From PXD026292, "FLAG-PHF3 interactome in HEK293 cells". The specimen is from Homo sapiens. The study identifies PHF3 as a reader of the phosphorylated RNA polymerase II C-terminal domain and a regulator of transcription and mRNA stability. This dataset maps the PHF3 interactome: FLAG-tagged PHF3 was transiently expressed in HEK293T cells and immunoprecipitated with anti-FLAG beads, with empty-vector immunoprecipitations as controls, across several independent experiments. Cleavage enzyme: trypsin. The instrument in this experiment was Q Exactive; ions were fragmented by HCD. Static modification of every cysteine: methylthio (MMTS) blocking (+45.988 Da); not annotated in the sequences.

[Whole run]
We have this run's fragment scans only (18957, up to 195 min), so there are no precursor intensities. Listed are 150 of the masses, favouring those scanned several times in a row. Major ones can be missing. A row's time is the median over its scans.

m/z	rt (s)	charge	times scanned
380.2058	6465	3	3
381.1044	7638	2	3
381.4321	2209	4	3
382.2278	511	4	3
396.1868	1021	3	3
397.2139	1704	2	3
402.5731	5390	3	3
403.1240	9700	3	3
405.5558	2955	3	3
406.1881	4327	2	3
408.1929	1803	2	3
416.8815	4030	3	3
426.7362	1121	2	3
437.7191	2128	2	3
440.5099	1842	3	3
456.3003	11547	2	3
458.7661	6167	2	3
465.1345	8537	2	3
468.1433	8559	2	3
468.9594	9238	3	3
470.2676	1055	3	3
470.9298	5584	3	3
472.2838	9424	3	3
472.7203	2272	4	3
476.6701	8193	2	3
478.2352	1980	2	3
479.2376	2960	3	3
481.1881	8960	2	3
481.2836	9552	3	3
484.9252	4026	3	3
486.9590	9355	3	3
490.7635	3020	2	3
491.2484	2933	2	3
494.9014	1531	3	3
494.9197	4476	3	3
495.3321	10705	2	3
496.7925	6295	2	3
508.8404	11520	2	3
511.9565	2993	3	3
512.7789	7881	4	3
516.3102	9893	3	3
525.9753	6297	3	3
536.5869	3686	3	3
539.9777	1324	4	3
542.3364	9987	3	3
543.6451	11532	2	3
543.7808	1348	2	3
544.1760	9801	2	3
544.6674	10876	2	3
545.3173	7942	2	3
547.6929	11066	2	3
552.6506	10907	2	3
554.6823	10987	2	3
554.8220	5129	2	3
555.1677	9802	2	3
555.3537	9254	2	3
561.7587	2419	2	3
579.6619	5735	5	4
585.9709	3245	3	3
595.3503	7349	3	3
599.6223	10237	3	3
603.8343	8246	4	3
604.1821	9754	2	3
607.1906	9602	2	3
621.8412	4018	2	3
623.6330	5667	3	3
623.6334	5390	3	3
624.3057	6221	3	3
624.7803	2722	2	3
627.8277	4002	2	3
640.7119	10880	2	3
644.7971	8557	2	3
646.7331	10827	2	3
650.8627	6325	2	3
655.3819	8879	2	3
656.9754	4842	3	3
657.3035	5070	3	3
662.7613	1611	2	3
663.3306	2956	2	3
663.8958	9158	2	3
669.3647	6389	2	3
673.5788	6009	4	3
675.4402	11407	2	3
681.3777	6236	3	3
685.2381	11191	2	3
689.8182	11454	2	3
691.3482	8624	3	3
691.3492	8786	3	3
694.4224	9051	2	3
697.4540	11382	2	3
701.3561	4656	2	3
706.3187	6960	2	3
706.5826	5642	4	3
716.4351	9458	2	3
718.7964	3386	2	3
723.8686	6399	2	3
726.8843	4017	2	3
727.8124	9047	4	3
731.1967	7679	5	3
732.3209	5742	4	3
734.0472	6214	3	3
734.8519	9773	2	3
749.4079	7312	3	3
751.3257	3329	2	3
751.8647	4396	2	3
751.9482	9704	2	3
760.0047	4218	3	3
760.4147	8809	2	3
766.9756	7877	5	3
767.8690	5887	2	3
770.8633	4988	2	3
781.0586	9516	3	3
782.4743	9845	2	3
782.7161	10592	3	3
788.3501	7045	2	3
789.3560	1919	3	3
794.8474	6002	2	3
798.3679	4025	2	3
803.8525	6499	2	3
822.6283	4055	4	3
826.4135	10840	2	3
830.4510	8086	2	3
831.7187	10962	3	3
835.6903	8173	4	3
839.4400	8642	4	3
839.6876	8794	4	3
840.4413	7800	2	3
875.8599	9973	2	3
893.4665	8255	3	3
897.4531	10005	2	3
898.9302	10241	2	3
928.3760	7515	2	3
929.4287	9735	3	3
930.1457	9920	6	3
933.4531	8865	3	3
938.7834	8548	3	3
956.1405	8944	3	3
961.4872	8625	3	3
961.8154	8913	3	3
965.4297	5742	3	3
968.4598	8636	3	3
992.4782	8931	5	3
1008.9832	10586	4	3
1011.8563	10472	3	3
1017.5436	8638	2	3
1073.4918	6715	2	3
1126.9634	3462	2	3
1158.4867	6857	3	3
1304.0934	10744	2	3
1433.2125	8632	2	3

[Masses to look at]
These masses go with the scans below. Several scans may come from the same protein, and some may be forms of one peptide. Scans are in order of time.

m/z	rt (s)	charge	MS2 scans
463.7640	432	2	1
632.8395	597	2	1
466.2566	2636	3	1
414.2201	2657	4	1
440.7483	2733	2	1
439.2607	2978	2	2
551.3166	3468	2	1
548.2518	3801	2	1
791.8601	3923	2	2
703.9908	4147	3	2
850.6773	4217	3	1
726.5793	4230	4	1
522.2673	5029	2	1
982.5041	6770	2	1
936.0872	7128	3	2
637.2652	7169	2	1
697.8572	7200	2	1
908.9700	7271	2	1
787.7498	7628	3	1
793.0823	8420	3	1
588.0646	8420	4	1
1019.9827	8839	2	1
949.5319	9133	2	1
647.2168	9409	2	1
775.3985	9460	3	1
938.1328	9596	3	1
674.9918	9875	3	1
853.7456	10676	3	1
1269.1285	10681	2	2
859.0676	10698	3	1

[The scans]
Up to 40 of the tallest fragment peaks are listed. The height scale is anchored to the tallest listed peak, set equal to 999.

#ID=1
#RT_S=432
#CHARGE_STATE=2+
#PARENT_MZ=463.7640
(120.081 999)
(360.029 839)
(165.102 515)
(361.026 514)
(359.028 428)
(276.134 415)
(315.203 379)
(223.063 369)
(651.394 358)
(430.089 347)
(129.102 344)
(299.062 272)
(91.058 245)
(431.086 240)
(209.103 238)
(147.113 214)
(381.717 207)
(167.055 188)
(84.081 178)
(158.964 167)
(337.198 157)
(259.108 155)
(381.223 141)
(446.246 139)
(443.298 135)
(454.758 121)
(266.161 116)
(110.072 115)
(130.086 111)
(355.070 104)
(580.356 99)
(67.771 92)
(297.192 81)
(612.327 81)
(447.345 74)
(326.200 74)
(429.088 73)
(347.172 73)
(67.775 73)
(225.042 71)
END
Peak annotations: 84.081 = Imm-K-NH3 | 110.072 = Imm-H | 120.081 = Imm-F | 129.102 = y1-H2O | 130.086 = y1-NH3 | 147.113 = y1 | 259.108 = b2-NH3 | 276.134 = b2 | 297.192 = y3-H2O | 315.203 = y3 | 326.200 = y6(2+) | 337.198 = int AHK | 347.172 = b3 | 381.717 = y7-NH3(2+) | 443.298 = y4 | 454.758 = precursor-H2O(2+) | 580.356 = y5 | 612.327 = b5 | 651.394 = y6
Proposed peptide: FQAHKPAK
Confidence: 0.99

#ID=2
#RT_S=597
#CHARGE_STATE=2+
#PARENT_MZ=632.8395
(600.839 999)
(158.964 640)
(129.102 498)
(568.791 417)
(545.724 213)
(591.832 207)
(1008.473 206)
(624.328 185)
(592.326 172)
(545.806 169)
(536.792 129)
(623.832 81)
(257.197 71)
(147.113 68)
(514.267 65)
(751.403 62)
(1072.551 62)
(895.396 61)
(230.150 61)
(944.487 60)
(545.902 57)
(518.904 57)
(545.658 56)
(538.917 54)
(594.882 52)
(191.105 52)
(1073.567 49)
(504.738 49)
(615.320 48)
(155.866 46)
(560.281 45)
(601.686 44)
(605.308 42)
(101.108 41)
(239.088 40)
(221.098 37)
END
Peak annotations: nothing assigned
Proposed peptide: none found

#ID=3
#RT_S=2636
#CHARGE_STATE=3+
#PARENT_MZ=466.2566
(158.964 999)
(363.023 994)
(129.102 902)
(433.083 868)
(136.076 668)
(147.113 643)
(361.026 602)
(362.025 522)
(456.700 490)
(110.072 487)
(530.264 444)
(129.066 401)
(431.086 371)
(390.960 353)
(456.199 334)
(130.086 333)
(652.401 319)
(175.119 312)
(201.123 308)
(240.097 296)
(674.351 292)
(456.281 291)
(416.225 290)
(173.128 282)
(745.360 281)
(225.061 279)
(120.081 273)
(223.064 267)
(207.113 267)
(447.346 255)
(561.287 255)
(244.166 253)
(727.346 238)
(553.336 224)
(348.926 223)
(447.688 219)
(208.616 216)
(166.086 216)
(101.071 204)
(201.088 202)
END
Peak annotations: 175.119 = y1 | 208.616 = y4(2+) | 416.225 = y4 | 456.281 = b4 | 530.264 = y6 | 553.336 = b5 | 652.401 = b6 | 727.346 = y9-H2O | 745.360 = y9
Proposed peptide: KLVDPVAGSGGPGSR
Confidence: 0.90

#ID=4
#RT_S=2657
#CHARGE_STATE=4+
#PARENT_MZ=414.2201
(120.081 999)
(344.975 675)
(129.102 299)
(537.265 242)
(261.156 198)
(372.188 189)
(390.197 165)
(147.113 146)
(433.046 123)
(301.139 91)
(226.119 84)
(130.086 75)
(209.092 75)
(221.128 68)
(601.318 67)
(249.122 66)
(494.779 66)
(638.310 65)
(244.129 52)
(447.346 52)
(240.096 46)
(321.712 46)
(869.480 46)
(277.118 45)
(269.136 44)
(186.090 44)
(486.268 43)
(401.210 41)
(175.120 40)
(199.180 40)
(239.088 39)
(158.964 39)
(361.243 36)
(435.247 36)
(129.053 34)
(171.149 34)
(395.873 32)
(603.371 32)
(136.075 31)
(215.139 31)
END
Peak annotations: 120.081 = Imm-F | 129.102 = b2(2+) | 130.086 = y1-NH3 | 147.113 = y1 | 221.128 = int FT-CO | 244.129 = y2-NH3 | 249.122 = int FT | 261.156 = y2 | 269.136 = y4(2+) | 277.118 = int FE | 372.188 = y3-H2O | 390.197 = y3 | 435.247 = b8(2+) | 537.265 = y4 | 638.310 = y5 | 869.480 = b8
Proposed peptide: KKIEQQGGFTFENK
Confidence: 0.99

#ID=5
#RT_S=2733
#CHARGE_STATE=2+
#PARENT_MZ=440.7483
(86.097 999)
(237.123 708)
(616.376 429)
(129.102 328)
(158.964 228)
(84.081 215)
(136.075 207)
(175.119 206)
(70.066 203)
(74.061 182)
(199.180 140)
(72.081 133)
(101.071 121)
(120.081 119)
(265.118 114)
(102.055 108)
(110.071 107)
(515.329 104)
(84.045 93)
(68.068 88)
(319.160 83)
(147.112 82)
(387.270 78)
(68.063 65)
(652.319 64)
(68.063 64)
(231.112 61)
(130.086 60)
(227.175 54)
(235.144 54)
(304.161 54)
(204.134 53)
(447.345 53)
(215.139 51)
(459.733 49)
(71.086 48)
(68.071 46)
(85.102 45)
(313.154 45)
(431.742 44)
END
Peak annotations: 72.081 = Imm-V | 74.061 = a1 | 84.045 = Imm-Q-NH3 | 86.097 = Imm-L/I | 101.071 = Imm-Q | 136.075 = Imm-Y | 175.119 = y1 | 237.123 = a2 | 265.118 = b2 | 387.270 = y3 | 431.742 = precursor-H2O(2+) | 515.329 = y4 | 616.376 = y5
Proposed peptide: TYTQLVR
Confidence: 0.95

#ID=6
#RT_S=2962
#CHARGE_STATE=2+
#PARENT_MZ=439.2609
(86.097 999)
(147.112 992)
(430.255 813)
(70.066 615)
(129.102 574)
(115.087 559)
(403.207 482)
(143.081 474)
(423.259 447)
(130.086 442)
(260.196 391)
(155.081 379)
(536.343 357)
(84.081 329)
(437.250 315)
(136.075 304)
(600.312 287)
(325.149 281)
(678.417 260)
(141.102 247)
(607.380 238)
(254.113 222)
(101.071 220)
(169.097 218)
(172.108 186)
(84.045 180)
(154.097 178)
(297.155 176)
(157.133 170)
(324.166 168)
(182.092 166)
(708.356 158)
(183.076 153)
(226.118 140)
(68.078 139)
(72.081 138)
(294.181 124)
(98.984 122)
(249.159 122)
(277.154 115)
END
Peak annotations: 84.045 = Imm-Q-NH3 | 84.081 = Imm-K-NH3 | 86.097 = Imm-L/I | 101.071 = a1 | 115.087 = int AA-CO | 129.102 = y1-H2O | 130.086 = y1-NH3 | 136.075 = Imm-Y | 143.081 = int AA | 147.112 = y1 | 172.108 = a2 | 182.092 = b2-H2O | 183.076 = b2-NH3 | 249.159 = int IY-CO | 254.113 = b3-NH3 | 260.196 = y2 | 277.154 = int IY | 324.166 = b4-H2O | 325.149 = b4-NH3 | 423.259 = y3 | 430.255 = precursor-H2O(2+) | 437.250 = b5-H2O | 536.343 = y4 | 600.312 = b6-H2O | 607.380 = y5 | 678.417 = y6
Proposed peptide: QAAAIYLK
Confidence: 0.99

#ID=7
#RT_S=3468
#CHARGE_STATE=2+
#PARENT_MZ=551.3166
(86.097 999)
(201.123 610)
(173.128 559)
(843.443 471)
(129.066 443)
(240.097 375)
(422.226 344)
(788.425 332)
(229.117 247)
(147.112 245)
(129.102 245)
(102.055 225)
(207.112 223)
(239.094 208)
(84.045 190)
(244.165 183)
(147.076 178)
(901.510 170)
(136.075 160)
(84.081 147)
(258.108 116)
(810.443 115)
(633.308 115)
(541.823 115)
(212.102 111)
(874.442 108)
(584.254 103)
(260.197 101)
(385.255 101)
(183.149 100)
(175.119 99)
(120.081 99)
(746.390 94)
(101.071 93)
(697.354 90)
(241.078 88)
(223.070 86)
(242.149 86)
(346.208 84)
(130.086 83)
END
Peak annotations: 84.045 = Imm-Q-NH3 | 84.081 = Imm-K-NH3 | 86.097 = Imm-L/I | 101.071 = Imm-Q | 129.102 = y1-H2O | 130.086 = y1-NH3 | 147.112 = y1 | 173.128 = a2 | 201.123 = b2 | 346.208 = y3 | 788.425 = y7 | 901.510 = y8
Proposed peptide: SLISNQIQAK
Confidence: 0.75
Alternative assignments: another sequence or form (confidence 0.25)

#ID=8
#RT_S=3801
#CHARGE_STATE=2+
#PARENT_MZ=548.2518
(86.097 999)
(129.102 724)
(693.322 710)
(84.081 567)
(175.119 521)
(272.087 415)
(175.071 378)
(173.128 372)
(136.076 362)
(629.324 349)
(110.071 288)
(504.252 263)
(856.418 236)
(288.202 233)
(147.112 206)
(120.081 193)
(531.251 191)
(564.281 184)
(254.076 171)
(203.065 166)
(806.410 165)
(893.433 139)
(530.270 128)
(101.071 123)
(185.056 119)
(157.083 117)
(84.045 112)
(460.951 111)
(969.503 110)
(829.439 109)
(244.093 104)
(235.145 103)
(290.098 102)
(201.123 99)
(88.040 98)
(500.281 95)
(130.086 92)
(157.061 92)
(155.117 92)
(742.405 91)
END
Peak annotations: 84.045 = Imm-E-H2O | 86.097 = Imm-L/I | 88.040 = a1 | 173.128 = int SI-CO | 175.071 = a2 | 175.119 = y1 | 185.056 = b2-H2O | 201.123 = int SI | 203.065 = b2 | 272.087 = b3-H2O | 288.202 = y2 | 290.098 = b3 | 500.281 = y4-CH4SO | 564.281 = y4 | 629.324 = y5-CH4SO | 693.322 = y5 | 742.405 = y6-CH4SO | 806.410 = y6 | 829.439 = y7-CH4SO | 893.433 = y7
Proposed peptide: DSSIEM[+15.9949]ELR
Confidence: 0.99

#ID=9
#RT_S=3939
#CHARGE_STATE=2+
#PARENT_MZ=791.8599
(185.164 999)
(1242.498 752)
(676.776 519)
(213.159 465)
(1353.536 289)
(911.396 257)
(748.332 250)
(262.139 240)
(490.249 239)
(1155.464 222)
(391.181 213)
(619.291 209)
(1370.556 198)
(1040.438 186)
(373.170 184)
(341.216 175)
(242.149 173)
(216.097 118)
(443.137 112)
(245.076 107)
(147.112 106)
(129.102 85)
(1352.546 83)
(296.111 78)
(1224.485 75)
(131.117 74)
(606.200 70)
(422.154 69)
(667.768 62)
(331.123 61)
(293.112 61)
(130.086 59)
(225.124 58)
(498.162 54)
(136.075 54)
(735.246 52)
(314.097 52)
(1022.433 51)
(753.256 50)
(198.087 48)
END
Peak annotations: 129.102 = y1-H2O | 130.086 = y1-NH3 | 136.075 = Imm-Y | 147.112 = y1 | 185.164 = a2 | 198.087 = int QS-H2O | 213.159 = b2 | 216.097 = int QS | 242.149 = int LQ | 245.076 = int DE | 262.139 = y2 | 293.112 = int EY | 331.123 = int QSD | 341.216 = b3 | 373.170 = y3-H2O | 391.181 = y3 | 422.154 = int EYE | 490.249 = y4 | 619.291 = y5 | 676.776 = y11-H2O(2+) | 748.332 = y6 | 911.396 = y7 | 1022.433 = y8-H2O | 1040.438 = y8 | 1155.464 = y9 | 1224.485 = y10-H2O | 1242.498 = y10 | 1352.546 = y11-H2O | 1353.536 = y11-NH3 | 1370.556 = y11
Proposed peptide: VLQSDEYEEVEDK
Confidence: 0.99

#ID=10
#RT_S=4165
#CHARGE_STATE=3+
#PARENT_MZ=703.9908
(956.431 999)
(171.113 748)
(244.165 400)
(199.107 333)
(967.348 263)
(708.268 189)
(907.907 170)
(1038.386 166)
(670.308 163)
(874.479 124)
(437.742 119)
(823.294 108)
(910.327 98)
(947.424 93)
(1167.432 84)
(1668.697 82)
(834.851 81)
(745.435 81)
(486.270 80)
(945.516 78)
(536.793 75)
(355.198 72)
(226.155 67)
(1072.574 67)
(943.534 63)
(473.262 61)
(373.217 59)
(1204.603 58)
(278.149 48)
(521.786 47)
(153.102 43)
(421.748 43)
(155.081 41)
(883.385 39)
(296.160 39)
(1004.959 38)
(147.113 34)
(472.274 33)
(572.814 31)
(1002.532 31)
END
Peak annotations: 147.113 = y1 | 171.113 = a2 | 199.107 = b2 | 226.155 = y2-H2O | 244.165 = y2 | 278.149 = b3-H2O | 296.160 = b3 | 355.198 = y3-H2O | 472.274 = b9(2+) | 536.793 = b10(2+) | 670.308 = y19(3+) | 708.268 = y6 | 823.294 = y7 | 907.907 = y17(2+) | 910.327 = y8 | 943.534 = b9 | 947.424 = y18-H2O(2+) | 956.431 = y18(2+) | 967.348 = y9 | 1004.959 = y19(2+) | 1038.386 = y10 | 1072.574 = b10 | 1167.432 = y11
Proposed peptide: TPPPRPSPLEAGSDGCEEPK
Confidence: 0.98

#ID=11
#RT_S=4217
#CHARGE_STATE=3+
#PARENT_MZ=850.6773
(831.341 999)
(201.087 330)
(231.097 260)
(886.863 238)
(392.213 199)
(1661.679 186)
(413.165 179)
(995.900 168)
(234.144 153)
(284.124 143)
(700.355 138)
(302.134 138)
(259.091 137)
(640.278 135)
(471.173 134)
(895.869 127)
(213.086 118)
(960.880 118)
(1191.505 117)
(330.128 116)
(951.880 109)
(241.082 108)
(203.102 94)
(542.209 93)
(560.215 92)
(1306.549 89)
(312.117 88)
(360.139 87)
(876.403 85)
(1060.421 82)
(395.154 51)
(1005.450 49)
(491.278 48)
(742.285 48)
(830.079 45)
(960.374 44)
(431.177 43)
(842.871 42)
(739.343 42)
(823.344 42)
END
Peak annotations: 201.087 = b2 | 203.102 = int ET-CO | 213.086 = int ET-H2O | 231.097 = int ET | 234.144 = y2 | 241.082 = int EE-H2O | 259.091 = int EE | 284.124 = b3-H2O | 302.134 = b3 | 312.117 = int EEA-H2O | 330.128 = int EEA | 360.139 = int ETE | 392.213 = y4 | 413.165 = b4-H2O | 431.177 = b4 | 471.173 = int PEED | 491.278 = y5 | 542.209 = b5-H2O | 560.215 = b5 | 640.278 = y6 | 739.343 = y7 | 742.285 = b7-H2O | 831.341 = y15(2+) | 876.403 = y8 | 886.863 = y16-H2O(2+) | 895.869 = y16(2+) | 951.880 = y17-NH3(2+) | 960.374 = y17(2+) | 995.900 = y18(2+) | 1005.450 = y9 | 1060.421 = y19(2+) | 1191.505 = y11 | 1306.549 = y12 | 1661.679 = y15
Proposed peptide: AETEEAEEPEEDGEEHVCVSASK
Confidence: 0.99

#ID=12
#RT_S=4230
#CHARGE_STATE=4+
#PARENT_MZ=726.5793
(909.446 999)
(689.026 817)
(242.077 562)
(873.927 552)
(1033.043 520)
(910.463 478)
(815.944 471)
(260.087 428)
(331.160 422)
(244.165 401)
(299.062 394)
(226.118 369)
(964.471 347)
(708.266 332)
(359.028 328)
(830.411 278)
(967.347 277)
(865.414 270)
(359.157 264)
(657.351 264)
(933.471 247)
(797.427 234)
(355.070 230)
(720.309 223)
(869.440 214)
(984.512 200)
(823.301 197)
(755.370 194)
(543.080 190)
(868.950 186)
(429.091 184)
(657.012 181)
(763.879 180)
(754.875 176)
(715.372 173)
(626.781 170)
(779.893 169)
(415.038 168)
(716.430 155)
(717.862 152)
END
Peak annotations: 244.165 = y2 | 708.266 = y6 | 754.875 = b13-H2O(2+) | 755.370 = b13-NH3(2+) | 763.879 = b13(2+) | 797.427 = b7-H3PO4 | 823.301 = y7 | 868.950 = b15(2+) | 933.471 = b16(2+) | 967.347 = y9
Proposed peptide: VTQQEKT[+79.9663]PPPRPSPLEAGSDGCEEPK
Confidence: 0.45
Alternative assignments: VTQQEKTPPPRPS[+79.9663]PLEAGSDGCEEPK (confidence 0.35); VT[+79.9663]QQEKTPPPRPSPLEAGSDGCEEPK (confidence 0.05); another sequence or form (confidence 0.15)
Same sequence; the site is what is uncertain.

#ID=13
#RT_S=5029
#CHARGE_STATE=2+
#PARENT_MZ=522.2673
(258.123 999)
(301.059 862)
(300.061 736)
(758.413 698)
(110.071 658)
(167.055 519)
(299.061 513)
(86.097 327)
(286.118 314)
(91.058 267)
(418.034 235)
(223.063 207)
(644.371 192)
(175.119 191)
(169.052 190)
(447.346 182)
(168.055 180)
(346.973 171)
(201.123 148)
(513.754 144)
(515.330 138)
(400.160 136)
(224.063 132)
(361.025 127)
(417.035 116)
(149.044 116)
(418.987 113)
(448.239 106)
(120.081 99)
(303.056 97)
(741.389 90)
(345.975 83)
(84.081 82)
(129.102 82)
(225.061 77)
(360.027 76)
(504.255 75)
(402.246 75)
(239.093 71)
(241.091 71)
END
Peak annotations: nothing assigned
Proposed peptide: unknown

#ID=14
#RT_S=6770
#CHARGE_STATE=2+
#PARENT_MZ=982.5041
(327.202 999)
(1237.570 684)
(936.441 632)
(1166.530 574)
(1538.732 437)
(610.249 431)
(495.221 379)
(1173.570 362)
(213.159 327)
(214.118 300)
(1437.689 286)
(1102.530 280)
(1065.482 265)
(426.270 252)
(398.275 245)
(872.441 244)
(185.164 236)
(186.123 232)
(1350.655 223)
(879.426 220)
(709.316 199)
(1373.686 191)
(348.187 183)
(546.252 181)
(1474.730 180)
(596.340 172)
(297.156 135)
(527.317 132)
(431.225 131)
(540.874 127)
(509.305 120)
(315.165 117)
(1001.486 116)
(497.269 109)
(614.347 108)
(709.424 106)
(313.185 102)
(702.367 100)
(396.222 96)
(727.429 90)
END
Peak annotations: 185.164 = a2 | 186.123 = int VN-CO | 213.159 = b2 | 214.118 = int VN | 297.156 = int NVT-H2O | 313.185 = int VNV | 315.165 = int NVT | 327.202 = b3 | 348.187 = y4 | 398.275 = a4 | 426.270 = b4 | 431.225 = y5-CH4SO | 495.221 = y5 | 509.305 = b5-H2O | 527.317 = b5 | 546.252 = y6-CH4SO | 596.340 = b6-H2O | 610.249 = y6 | 614.347 = b6 | 709.316 = y7 | 709.424 = b7-H2O | 727.429 = b7 | 872.441 = y10-CH4SO | 879.426 = y9 | 936.441 = y10 | 1001.486 = y11-CH4SO | 1065.482 = y11 | 1102.530 = y12-CH4SO | 1166.530 = y12 | 1173.570 = y13-CH4SO | 1237.570 = y13 | 1350.655 = y14 | 1373.686 = y15-CH4SO | 1437.689 = y15 | 1474.730 = y16-CH4SO | 1538.732 = y16
Proposed peptide: IVNVTSLATEGGLVDM[+15.9949]GGSK
Confidence: 0.99

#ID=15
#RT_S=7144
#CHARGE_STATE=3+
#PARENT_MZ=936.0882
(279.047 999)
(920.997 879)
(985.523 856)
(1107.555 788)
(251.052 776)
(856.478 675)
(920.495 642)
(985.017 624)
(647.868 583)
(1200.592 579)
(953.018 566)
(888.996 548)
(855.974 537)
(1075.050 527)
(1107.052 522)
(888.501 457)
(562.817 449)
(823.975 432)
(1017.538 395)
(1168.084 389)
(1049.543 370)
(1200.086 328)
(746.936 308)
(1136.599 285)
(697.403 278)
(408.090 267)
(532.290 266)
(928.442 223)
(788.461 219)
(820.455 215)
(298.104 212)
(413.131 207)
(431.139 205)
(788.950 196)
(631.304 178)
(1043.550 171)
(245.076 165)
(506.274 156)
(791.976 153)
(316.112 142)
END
Peak annotations: 245.076 = int ED | 251.052 = a2 | 279.047 = b2 | 298.104 = int EEG-H2O | 316.112 = int EEG | 408.090 = b3 | 431.139 = int EGED | 506.274 = y8(2+) | 532.290 = y4 | 562.817 = y9(2+) | 647.868 = y11(2+) | 697.403 = y12(2+) | 746.936 = y13(2+) | 788.461 = y14-CH4SO(2+) | 820.455 = y14(2+) | 823.975 = y15-CH4SO(2+) | 855.974 = y15(2+) | 856.478 = y15(2+) 13C | 888.501 = y16-CH4SO(2+) | 888.996 = y16-CH4SO(2+) 13C | 920.495 = y16(2+) | 920.997 = y16(2+) 13C | 953.018 = y17-CH4SO(2+) | 985.017 = y17(2+) | 985.523 = y17(2+) 13C | 1017.538 = y18-CH4SO(2+) | 1049.543 = y18(2+) | 1075.050 = y19-CH4SO(2+) | 1107.052 = y19(2+) | 1107.555 = y19(2+) 13C | 1168.084 = y21-CH4SO(2+) | 1200.086 = y21(2+) | 1200.592 = y21(2+) 13C
Proposed peptide: CEEGEDEEEAM[+15.9949]VVAVIPRPEPM[+15.9949]LR
Confidence: 0.99

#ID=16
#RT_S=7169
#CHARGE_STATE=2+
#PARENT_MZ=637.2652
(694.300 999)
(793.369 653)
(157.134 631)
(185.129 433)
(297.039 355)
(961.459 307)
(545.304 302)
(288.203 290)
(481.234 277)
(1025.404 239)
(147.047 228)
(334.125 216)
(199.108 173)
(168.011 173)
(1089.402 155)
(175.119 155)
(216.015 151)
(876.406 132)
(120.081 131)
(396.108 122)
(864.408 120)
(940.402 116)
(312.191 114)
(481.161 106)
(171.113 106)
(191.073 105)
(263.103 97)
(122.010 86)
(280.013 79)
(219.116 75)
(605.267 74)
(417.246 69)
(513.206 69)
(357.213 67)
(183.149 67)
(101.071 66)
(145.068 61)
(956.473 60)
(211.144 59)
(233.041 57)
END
Peak annotations: 157.134 = a2 | 175.119 = y1 | 185.129 = b2 | 288.203 = y2 | 297.039 = int CM[+15.9949] | 334.125 = b3 | 396.108 = int CM[+15.9949]V | 417.246 = y3 | 481.161 = b4 | 545.304 = y5 | 605.267 = precursor-CH4SO(2+) | 694.300 = y6 | 793.369 = y7 | 876.406 = y8-CH4SO | 940.402 = y8 | 1025.404 = y9-CH4SO | 1089.402 = y9
Proposed peptide: ALCM[+15.9949]VCGAEIR
Confidence: 0.99

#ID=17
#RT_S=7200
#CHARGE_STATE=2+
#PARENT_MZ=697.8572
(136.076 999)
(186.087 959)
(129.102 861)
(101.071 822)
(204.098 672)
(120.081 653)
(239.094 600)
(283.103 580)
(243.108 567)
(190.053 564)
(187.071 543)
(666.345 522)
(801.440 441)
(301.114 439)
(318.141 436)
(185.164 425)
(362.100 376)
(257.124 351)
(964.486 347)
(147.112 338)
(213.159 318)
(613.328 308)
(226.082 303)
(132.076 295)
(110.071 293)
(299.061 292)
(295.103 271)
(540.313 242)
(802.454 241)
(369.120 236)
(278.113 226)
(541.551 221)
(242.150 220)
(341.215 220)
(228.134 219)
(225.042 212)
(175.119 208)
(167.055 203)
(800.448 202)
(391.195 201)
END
Peak annotations: 101.071 = Imm-Q | 120.081 = Imm-F | 136.076 = Imm-Y | 185.164 = a2 | 186.087 = y2-H2O | 187.071 = y2-NH3 | 204.098 = y2 | 213.159 = b2 | 301.114 = y3-NH3 | 318.141 = y3 | 341.215 = b3 | 391.195 = int NYL | 540.313 = b5 | 964.486 = b8
Proposed peptide: VLQQAFNYLNQG
Confidence: 0.99

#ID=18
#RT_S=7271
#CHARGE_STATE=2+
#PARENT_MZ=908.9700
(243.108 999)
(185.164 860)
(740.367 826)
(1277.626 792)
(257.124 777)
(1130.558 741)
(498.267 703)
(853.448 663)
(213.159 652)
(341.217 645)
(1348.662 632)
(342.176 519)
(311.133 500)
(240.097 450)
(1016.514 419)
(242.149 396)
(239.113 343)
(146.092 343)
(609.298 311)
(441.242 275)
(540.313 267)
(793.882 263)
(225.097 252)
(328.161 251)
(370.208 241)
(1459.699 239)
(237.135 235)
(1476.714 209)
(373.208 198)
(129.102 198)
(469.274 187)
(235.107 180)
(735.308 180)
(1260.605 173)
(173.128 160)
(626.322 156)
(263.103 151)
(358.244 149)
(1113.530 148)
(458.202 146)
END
Relative to scan 17, the neutral mass is about 422.23 Da heavier. Recurring here: scan 17's b2, b3 and b5. Moved by the same mass: that scan's y2 to 626.322 (y6 here), y3 to 740.367 (y7 here).
Peak annotations: 185.164 = a2 | 213.159 = b2 | 225.097 = y2-H2O | 237.135 = int VH | 242.149 = int LQ | 243.108 = y2 | 257.124 = int QQ | 328.161 = int QQA | 341.217 = b3 | 342.176 = y3 | 370.208 = int LQQ | 441.242 = y4 | 469.274 = b4 | 498.267 = y5 | 540.313 = b5 | 609.298 = y6-NH3 | 626.322 = y6 | 740.367 = y7 | 793.882 = y14-H2O(2+) | 853.448 = y8 | 1016.514 = y9 | 1113.530 = y10-NH3 | 1130.558 = y10 | 1260.605 = y11-NH3 | 1277.626 = y11 | 1348.662 = y12 | 1459.699 = y13-NH3 | 1476.714 = y13
Proposed peptide: VLQQAFNYLNQGVVHS
Confidence: 0.99

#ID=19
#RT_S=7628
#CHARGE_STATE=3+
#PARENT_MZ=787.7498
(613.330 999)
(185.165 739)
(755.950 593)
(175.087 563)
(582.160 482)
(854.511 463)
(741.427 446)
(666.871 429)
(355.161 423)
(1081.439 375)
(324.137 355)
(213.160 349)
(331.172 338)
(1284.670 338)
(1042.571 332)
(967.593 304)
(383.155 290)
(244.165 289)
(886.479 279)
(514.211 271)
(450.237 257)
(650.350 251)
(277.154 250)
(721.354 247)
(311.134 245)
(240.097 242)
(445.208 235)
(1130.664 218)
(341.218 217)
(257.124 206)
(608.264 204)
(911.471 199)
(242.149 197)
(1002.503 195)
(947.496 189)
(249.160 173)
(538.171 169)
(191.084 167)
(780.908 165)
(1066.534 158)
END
Peak annotations: 185.165 = a2 | 213.160 = b2 | 341.218 = b3 | 450.237 = y3 | 650.350 = y5 | 780.908 = y13(2+) | 886.479 = y7 | 911.471 = y15(2+) | 947.496 = b17-H2O(2+) | 1002.503 = y17-NH3(2+) | 1042.571 = y9 | 1066.534 = y18-NH3(2+) | 1284.670 = y11
Proposed peptide: VLQQAFNYLNQGVVHSITW[+15.9949]K
Confidence: 0.40
Alternative assignments: another sequence or form (confidence 0.60)

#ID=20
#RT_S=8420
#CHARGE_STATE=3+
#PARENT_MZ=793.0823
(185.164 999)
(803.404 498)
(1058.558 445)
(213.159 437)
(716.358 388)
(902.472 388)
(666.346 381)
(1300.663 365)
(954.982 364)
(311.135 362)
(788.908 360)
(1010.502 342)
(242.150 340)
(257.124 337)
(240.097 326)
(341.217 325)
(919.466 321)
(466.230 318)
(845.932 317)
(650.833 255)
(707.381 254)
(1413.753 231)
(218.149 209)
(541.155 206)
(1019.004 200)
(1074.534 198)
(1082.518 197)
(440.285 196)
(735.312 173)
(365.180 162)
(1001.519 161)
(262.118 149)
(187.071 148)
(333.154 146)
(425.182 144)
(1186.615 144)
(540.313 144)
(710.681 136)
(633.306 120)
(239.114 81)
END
Against scan 18, the neutral mass is about 560.30 Da heavier. The peaks in common include scan 18's b2, b3 and b5. Shifted by that mass: that scan's y2 to 803.404 (y6 here), y3 to 902.472 (y7 here), y5 to 1058.558 (y9 here), y6 to 1186.615 (y10 here), y7 to 1300.663 (y11 here).
Peak annotations: 185.164 = a2 | 213.159 = b2 | 242.150 = int LQ | 257.124 = int QQ | 262.118 = int FN | 333.154 = int AFN | 341.217 = b3 | 365.180 = y2 | 425.182 = int FNY | 466.230 = y3 | 540.313 = b5 | 650.833 = y11(2+) | 666.346 = y5 | 707.381 = y12(2+) | 788.908 = y13(2+) | 803.404 = y6 | 845.932 = y14(2+) | 902.472 = y7 | 919.466 = y15(2+) | 954.982 = y16(2+) | 1010.502 = y17-NH3(2+) | 1019.004 = y17(2+) | 1058.558 = y9 | 1074.534 = y18-NH3(2+) | 1186.615 = y10 | 1300.663 = y11 | 1413.753 = y12
Proposed peptide: VLQQAFNYLNQGVVHSITW[+31.9898]K
Confidence: 0.90

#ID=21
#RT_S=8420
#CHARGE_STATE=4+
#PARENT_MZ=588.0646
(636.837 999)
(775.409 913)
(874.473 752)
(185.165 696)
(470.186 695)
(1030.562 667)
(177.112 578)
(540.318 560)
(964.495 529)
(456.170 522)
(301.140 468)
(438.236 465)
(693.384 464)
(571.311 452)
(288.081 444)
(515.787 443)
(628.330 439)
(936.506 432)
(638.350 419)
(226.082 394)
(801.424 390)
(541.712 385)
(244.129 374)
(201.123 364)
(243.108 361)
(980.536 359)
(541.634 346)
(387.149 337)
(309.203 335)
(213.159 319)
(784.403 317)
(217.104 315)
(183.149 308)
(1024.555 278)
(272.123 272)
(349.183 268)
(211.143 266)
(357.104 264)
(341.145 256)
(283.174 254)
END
Relative to scan 20, this peptide measures about 28.00 Da lighter. Shared peaks include that scan's b2 and b5. Moved by the same mass: that scan's y3 to 438.236, y5 to 638.350, y6 to 775.409, y7 to 874.473, y9 to 1030.562.
Peak annotations: 185.165 = a2 | 201.123 = int SI | 213.159 = b2 | 243.108 = int NQ | 438.236 = y3 | 515.787 = y9(2+) | 540.318 = b5 | 571.311 = y10-NH3(2+) | 628.330 = y11-NH3(2+) | 636.837 = y11(2+) | 638.350 = y5 | 693.384 = y12(2+) | 775.409 = y6 | 784.403 = b7-NH3 | 801.424 = b7 | 874.473 = y7 | 964.495 = b8 | 1030.562 = y9
Proposed peptide: VLQQAFNYLNQGVVHSITW[+3.9949]K
Confidence: 0.85
Alternative assignments: another sequence or form (confidence 0.15)

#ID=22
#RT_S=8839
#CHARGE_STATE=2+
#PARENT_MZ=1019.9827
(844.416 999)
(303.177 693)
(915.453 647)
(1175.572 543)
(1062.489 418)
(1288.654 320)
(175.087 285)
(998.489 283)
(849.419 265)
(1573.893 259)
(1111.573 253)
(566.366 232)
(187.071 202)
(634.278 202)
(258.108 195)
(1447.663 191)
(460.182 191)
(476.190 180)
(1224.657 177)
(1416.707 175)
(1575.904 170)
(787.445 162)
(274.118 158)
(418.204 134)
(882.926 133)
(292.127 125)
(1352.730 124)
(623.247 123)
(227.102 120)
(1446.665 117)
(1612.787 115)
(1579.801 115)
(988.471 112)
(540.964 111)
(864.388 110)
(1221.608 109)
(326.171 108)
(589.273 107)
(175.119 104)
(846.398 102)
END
Peak annotations: 175.119 = y1 | 187.071 = b2 | 258.108 = b3 | 274.118 = int AW[+15.9949] | 292.127 = int YQ | 303.177 = y2 | 418.204 = y3 | 460.182 = b4 | 623.247 = b5 | 634.278 = y5 | 844.416 = y7 | 864.388 = b7 | 915.453 = y8 | 998.489 = y9-CH4SO | 1062.489 = y9 | 1111.573 = y10-CH4SO | 1175.572 = y10 | 1224.657 = y11-CH4SO | 1288.654 = y11 | 1416.707 = y12
Proposed peptide: DAAW[+15.9949]YQLLM[+15.9949]APLSEDQR
Confidence: 0.90

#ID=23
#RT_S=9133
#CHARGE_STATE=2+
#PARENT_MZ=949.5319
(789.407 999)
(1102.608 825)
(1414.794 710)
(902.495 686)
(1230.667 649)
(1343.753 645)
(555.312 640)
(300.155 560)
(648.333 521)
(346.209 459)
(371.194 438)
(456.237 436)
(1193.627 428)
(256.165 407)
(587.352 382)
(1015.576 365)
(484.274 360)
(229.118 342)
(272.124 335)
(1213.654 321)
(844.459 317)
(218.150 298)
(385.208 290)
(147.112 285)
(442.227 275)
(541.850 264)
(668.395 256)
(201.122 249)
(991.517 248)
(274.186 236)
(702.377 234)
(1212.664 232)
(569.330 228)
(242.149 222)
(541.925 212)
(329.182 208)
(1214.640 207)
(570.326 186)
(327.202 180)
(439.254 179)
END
Peak annotations: 147.112 = y1 | 201.122 = a2 | 218.150 = y2 | 229.118 = b2 | 242.149 = int LQ | 256.165 = int AAL | 272.124 = int EAA | 300.155 = b3 | 327.202 = int AALA | 329.182 = y3-NH3 | 346.209 = y3 | 371.194 = b4 | 385.208 = int EAAL | 484.274 = b5 | 555.312 = b6 | 570.326 = y5-NH3 | 587.352 = y5 | 668.395 = b7 | 702.377 = y6 | 789.407 = y7 | 902.495 = y8 | 1015.576 = y9 | 1102.608 = y10 | 1212.664 = y11-H2O | 1213.654 = y11-NH3 | 1230.667 = y11 | 1343.753 = y12 | 1414.794 = y13
Proposed peptide: VEAALALQSLISN[+0.9840]QIQAK
Confidence: 0.99

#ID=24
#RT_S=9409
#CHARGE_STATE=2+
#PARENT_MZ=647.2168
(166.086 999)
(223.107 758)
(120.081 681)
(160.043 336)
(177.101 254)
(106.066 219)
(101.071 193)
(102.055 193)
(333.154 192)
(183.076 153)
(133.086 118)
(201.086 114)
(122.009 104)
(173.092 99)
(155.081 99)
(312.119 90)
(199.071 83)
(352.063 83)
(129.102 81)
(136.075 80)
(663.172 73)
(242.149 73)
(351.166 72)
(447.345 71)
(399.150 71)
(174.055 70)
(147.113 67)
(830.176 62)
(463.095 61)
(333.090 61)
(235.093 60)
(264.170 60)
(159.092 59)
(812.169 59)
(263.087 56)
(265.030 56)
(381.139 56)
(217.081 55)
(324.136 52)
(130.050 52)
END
Peak annotations: 101.071 = Imm-Q | 102.055 = a1 | 120.081 = Imm-F | 166.086 = y1 | 173.092 = a2 | 183.076 = b2-H2O | 199.071 = int ES-H2O | 201.086 = b2 | 217.081 = int ES | 223.107 = y2 | 235.093 = int CL-CO | 242.149 = int LQ | 263.087 = int CL | 265.030 = int CD | 312.119 = b3-H2O | 333.154 = y3-H2O | 351.166 = y3 | 352.063 = int SCD | 399.150 = b4-H2O | 663.172 = b6-H2O | 812.169 = b7-H2O | 830.176 = b7
Proposed peptide: EAESCDCLQGF
Confidence: 0.99

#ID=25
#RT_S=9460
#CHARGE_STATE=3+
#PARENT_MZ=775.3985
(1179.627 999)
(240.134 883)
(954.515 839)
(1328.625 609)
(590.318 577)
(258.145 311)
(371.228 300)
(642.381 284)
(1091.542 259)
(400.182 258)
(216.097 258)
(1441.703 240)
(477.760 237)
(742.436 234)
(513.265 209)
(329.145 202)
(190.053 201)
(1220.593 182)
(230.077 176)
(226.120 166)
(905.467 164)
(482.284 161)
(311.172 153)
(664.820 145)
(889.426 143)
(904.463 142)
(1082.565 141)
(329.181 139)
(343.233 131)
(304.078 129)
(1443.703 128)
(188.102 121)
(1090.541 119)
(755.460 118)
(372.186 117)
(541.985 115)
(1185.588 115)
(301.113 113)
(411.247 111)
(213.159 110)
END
Peak annotations: 213.159 = int VL | 226.120 = int PGA | 230.077 = int DN | 240.134 = b3-H2O | 258.145 = b3 | 301.113 = int ADN | 304.078 = int CPG | 329.145 = int DNV | 343.233 = a4 | 371.228 = b4 | 400.182 = int ADNV | 411.247 = y3 | 477.760 = y8(2+) | 482.284 = y4 | 590.318 = y11(2+) | 664.820 = y12(2+) | 742.436 = y6 | 954.515 = y8 | 1082.565 = y10 | 1179.627 = y11 | 1328.625 = y12 | 1441.703 = y13
Proposed peptide: GTVLLADNVICPGAPDFLAHVR
Confidence: 0.90

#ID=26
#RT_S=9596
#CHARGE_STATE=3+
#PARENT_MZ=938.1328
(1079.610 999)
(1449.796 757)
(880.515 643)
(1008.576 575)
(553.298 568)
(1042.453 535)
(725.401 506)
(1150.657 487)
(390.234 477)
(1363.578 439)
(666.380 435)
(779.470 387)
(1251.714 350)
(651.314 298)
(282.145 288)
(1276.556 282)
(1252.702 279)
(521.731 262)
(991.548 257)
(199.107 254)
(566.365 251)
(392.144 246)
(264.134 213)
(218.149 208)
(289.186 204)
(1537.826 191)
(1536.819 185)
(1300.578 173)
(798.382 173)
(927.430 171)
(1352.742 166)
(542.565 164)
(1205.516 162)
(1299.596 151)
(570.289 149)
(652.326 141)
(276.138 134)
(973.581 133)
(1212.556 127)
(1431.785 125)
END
Peak annotations: 199.107 = int PT | 218.149 = y2 | 276.138 = b2 | 289.186 = y3 | 390.234 = y4 | 392.144 = int FED | 521.731 = b8(2+) | 553.298 = y5 | 570.289 = int PTTAAQ | 651.314 = b5 | 666.380 = y6 | 725.401 = y14(2+) | 779.470 = y7 | 798.382 = b6 | 880.515 = y8 | 927.430 = b7 | 991.548 = y9-NH3 | 1008.576 = y9 | 1042.453 = b8 | 1079.610 = y10 | 1150.657 = y11 | 1205.516 = b9 | 1212.556 = b10-CH4SO | 1276.556 = b10 | 1299.596 = b11-CH4SO | 1352.742 = y13 | 1363.578 = b11 | 1431.785 = y14-H2O | 1449.796 = y14 | 1536.819 = y15 | 1537.826 = y15 13C
Proposed peptide: M[+15.9949]KFDIFEDYASPTTAAQTLLYTAAK
Confidence: 0.99

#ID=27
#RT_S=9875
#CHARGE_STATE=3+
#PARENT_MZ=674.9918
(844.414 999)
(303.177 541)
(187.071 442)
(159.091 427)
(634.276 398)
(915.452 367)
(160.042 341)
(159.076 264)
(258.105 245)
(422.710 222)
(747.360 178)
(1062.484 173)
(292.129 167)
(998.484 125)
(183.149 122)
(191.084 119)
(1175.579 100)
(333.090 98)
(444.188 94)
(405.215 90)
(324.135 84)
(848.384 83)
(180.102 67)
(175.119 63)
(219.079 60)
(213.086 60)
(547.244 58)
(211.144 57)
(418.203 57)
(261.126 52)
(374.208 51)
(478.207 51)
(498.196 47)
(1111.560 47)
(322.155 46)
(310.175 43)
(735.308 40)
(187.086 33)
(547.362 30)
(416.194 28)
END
Compared with scan 22, this peptide measures about 16.00 Da lighter. Shared peaks include that scan's y1, y2, y3, y5, y7, y8, y9 and y10. Shifted by that mass: that scan's b4 to 444.188, b7 to 848.384.
Peak annotations: 159.076 = a2 | 159.091 = Imm-W | 175.119 = y1 | 183.149 = int PL-CO | 187.071 = b2 | 191.084 = int M[+15.9949]A-CO | 211.144 = int PL | 219.079 = int M[+15.9949]A | 258.105 = b3 | 261.126 = int LM[+15.9949] | 292.129 = int YQ | 303.177 = y2 | 374.208 = int LLM[+15.9949] | 405.215 = int YQL | 416.194 = a4 | 418.203 = y3 | 422.710 = y7(2+) | 444.188 = b4 | 478.207 = int WYQ | 547.244 = y4 | 634.276 = y5 | 735.308 = b6 | 747.360 = y6 | 844.414 = y7 | 848.384 = b7 | 915.452 = y8 | 998.484 = y9-CH4SO | 1062.484 = y9 | 1175.579 = y10
Proposed peptide: DAAWYQLLM[+15.9949]APLSEDQR
Confidence: 0.99

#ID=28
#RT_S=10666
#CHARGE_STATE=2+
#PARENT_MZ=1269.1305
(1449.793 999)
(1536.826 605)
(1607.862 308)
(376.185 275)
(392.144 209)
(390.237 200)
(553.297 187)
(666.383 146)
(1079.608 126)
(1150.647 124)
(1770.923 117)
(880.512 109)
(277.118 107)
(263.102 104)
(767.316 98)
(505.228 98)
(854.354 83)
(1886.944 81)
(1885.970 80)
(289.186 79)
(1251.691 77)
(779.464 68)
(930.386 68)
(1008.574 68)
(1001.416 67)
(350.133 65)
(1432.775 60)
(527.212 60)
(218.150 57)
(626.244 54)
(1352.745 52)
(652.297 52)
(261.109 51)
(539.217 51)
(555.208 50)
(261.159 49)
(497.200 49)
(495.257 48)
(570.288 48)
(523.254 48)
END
Relative to scan 26, this peptide measures about 275.13 Da lighter. Shared peaks include that scan's y7, y8, y9, y10, y11, y13, y14 and y15. Shifted by that mass: that scan's b5 to 376.185 (b3 here), b6 to 523.254 (b4 here), b7 to 652.297 (b5 here), b8 to 767.316 (b6 here), b9 to 930.386 (b7 here).
Peak annotations: 218.150 = y2 | 261.159 = int IF | 263.102 = b2 | 277.118 = int FE | 289.186 = y3 | 350.133 = int DYA | 376.185 = b3 | 390.237 = y4 | 392.144 = int FED | 495.257 = a4 | 505.228 = int DIFE | 523.254 = b4 | 553.297 = y5 | 555.208 = int FEDY | 570.288 = int PTTAAQ | 652.297 = b5 | 666.383 = y6 | 767.316 = b6 | 779.464 = y7 | 880.512 = y8 | 930.386 = b7 | 1001.416 = b8 | 1008.574 = y9 | 1079.608 = y10 | 1150.647 = y11 | 1251.691 = y12 | 1352.745 = y13 | 1432.775 = y14-NH3 | 1449.793 = y14 | 1536.826 = y15 | 1607.862 = y16 | 1770.923 = y17
Proposed peptide: FDIFEDYASPTTAAQTLLYTAAK
Confidence: 0.99

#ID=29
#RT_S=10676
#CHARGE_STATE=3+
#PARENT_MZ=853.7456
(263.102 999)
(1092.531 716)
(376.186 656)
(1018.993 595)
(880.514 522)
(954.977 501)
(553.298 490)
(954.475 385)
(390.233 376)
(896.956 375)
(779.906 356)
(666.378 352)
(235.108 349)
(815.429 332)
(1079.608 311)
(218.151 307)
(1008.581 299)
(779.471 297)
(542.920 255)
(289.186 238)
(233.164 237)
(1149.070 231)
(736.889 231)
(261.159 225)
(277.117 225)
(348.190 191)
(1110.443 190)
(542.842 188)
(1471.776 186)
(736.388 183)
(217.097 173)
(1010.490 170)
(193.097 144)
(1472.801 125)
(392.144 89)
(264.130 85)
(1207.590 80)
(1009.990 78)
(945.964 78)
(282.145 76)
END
Peak annotations: nothing assigned
Proposed peptide: no confident match

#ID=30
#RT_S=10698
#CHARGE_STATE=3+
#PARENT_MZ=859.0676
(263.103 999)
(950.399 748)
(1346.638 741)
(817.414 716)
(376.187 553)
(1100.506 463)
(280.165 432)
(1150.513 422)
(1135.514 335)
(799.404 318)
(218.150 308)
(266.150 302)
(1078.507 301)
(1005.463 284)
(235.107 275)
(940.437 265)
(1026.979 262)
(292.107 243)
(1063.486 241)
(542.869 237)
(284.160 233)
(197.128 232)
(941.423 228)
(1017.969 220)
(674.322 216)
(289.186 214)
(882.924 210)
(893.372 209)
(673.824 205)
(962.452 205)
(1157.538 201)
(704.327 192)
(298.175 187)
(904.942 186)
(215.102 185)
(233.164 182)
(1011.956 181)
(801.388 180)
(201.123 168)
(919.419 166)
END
Peak annotations: nothing assigned
Proposed peptide: no confident match

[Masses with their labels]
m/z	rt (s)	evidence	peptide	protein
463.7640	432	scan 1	FQAHKPAK	C19orf53
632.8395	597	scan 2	unknown	-
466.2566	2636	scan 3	KLVDPVAGSGGPGSR	CD2BP2
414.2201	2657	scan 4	KKIEQQGGFTFENK	IPO8
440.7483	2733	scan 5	TYTQLVR	SNRNP200
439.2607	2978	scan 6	QAAAIYLK	IPO8
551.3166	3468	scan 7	SLISNQIQAK (uncertain)	IPO8, if the peptide is right
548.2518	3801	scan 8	DSSIEM[+15.9949]ELR	MGA
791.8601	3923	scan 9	VLQSDEYEEVEDK	IPO8
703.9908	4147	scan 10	TPPPRPSPLEAGSDGCEEPK	SPINDOC
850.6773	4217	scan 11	AETEEAEEPEEDGEEHVCVSASK	MAP1B
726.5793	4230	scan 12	VTQQEKT[+79.9663]PPPRPSPLEAGSDGCEEPK (site uncertain)	SPINDOC
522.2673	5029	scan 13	unknown	-
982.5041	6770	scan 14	IVNVTSLATEGGLVDM[+15.9949]GGSK	MGA
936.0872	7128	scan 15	CEEGEDEEEAM[+15.9949]VVAVIPRPEPM[+15.9949]LR	SPINDOC
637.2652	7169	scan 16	ALCM[+15.9949]VCGAEIR	SPINDOC
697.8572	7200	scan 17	VLQQAFNYLNQG	IPO8
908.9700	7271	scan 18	VLQQAFNYLNQGVVHS	IPO8
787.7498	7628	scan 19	VLQQAFNYLNQGVVHSITW[+15.9949]K (only a guess)	IPO8, if the peptide is right
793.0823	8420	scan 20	VLQQAFNYLNQGVVHSITW[+31.9898]K	IPO8
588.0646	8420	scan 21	VLQQAFNYLNQGVVHSITW[+3.9949]K	IPO8
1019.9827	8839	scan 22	DAAW[+15.9949]YQLLM[+15.9949]APLSEDQR	IPO8
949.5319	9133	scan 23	VEAALALQSLISN[+0.9840]QIQAK	IPO8
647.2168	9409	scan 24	EAESCDCLQGF	TUBB (or a close relative)
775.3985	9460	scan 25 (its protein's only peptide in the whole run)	GTVLLADNVICPGAPDFLAHVR	COMT (rests on one peptide)
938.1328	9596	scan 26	M[+15.9949]KFDIFEDYASPTTAAQTLLYTAAK	IPO8
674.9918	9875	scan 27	DAAWYQLLM[+15.9949]APLSEDQR	IPO8
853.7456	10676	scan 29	unknown	-
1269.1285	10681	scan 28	FDIFEDYASPTTAAQTLLYTAAK	IPO8
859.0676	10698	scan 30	unknown	-

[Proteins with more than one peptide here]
- Scans 4, 6, 9, 17, 18, 20, 21, 22, 23, 26, 27 and 28: 10 peptides of Importin-8 (IPO8, O15397). These scans cover residues 54-61, 322-341, 379-403, 516-533, 592-604, 972-988 and 1009-1022 of its 1037 residues. Scans 7 and 19 may belong here too.
- Scans 8 and 14: 2 peptides of MAX gene-associated protein (MGA, Q8IWI9). These scans cover residues 2651-2670 and 2785-2793 of its 3065 residues.
- Scans 10, 12, 15 and 16: 4 peptides of Spindlin interactor and repressor of chromatin-binding protein (SPINDOC, Q9BUA3). These scans cover residues 19-68 and 89-99 of its 381 residues.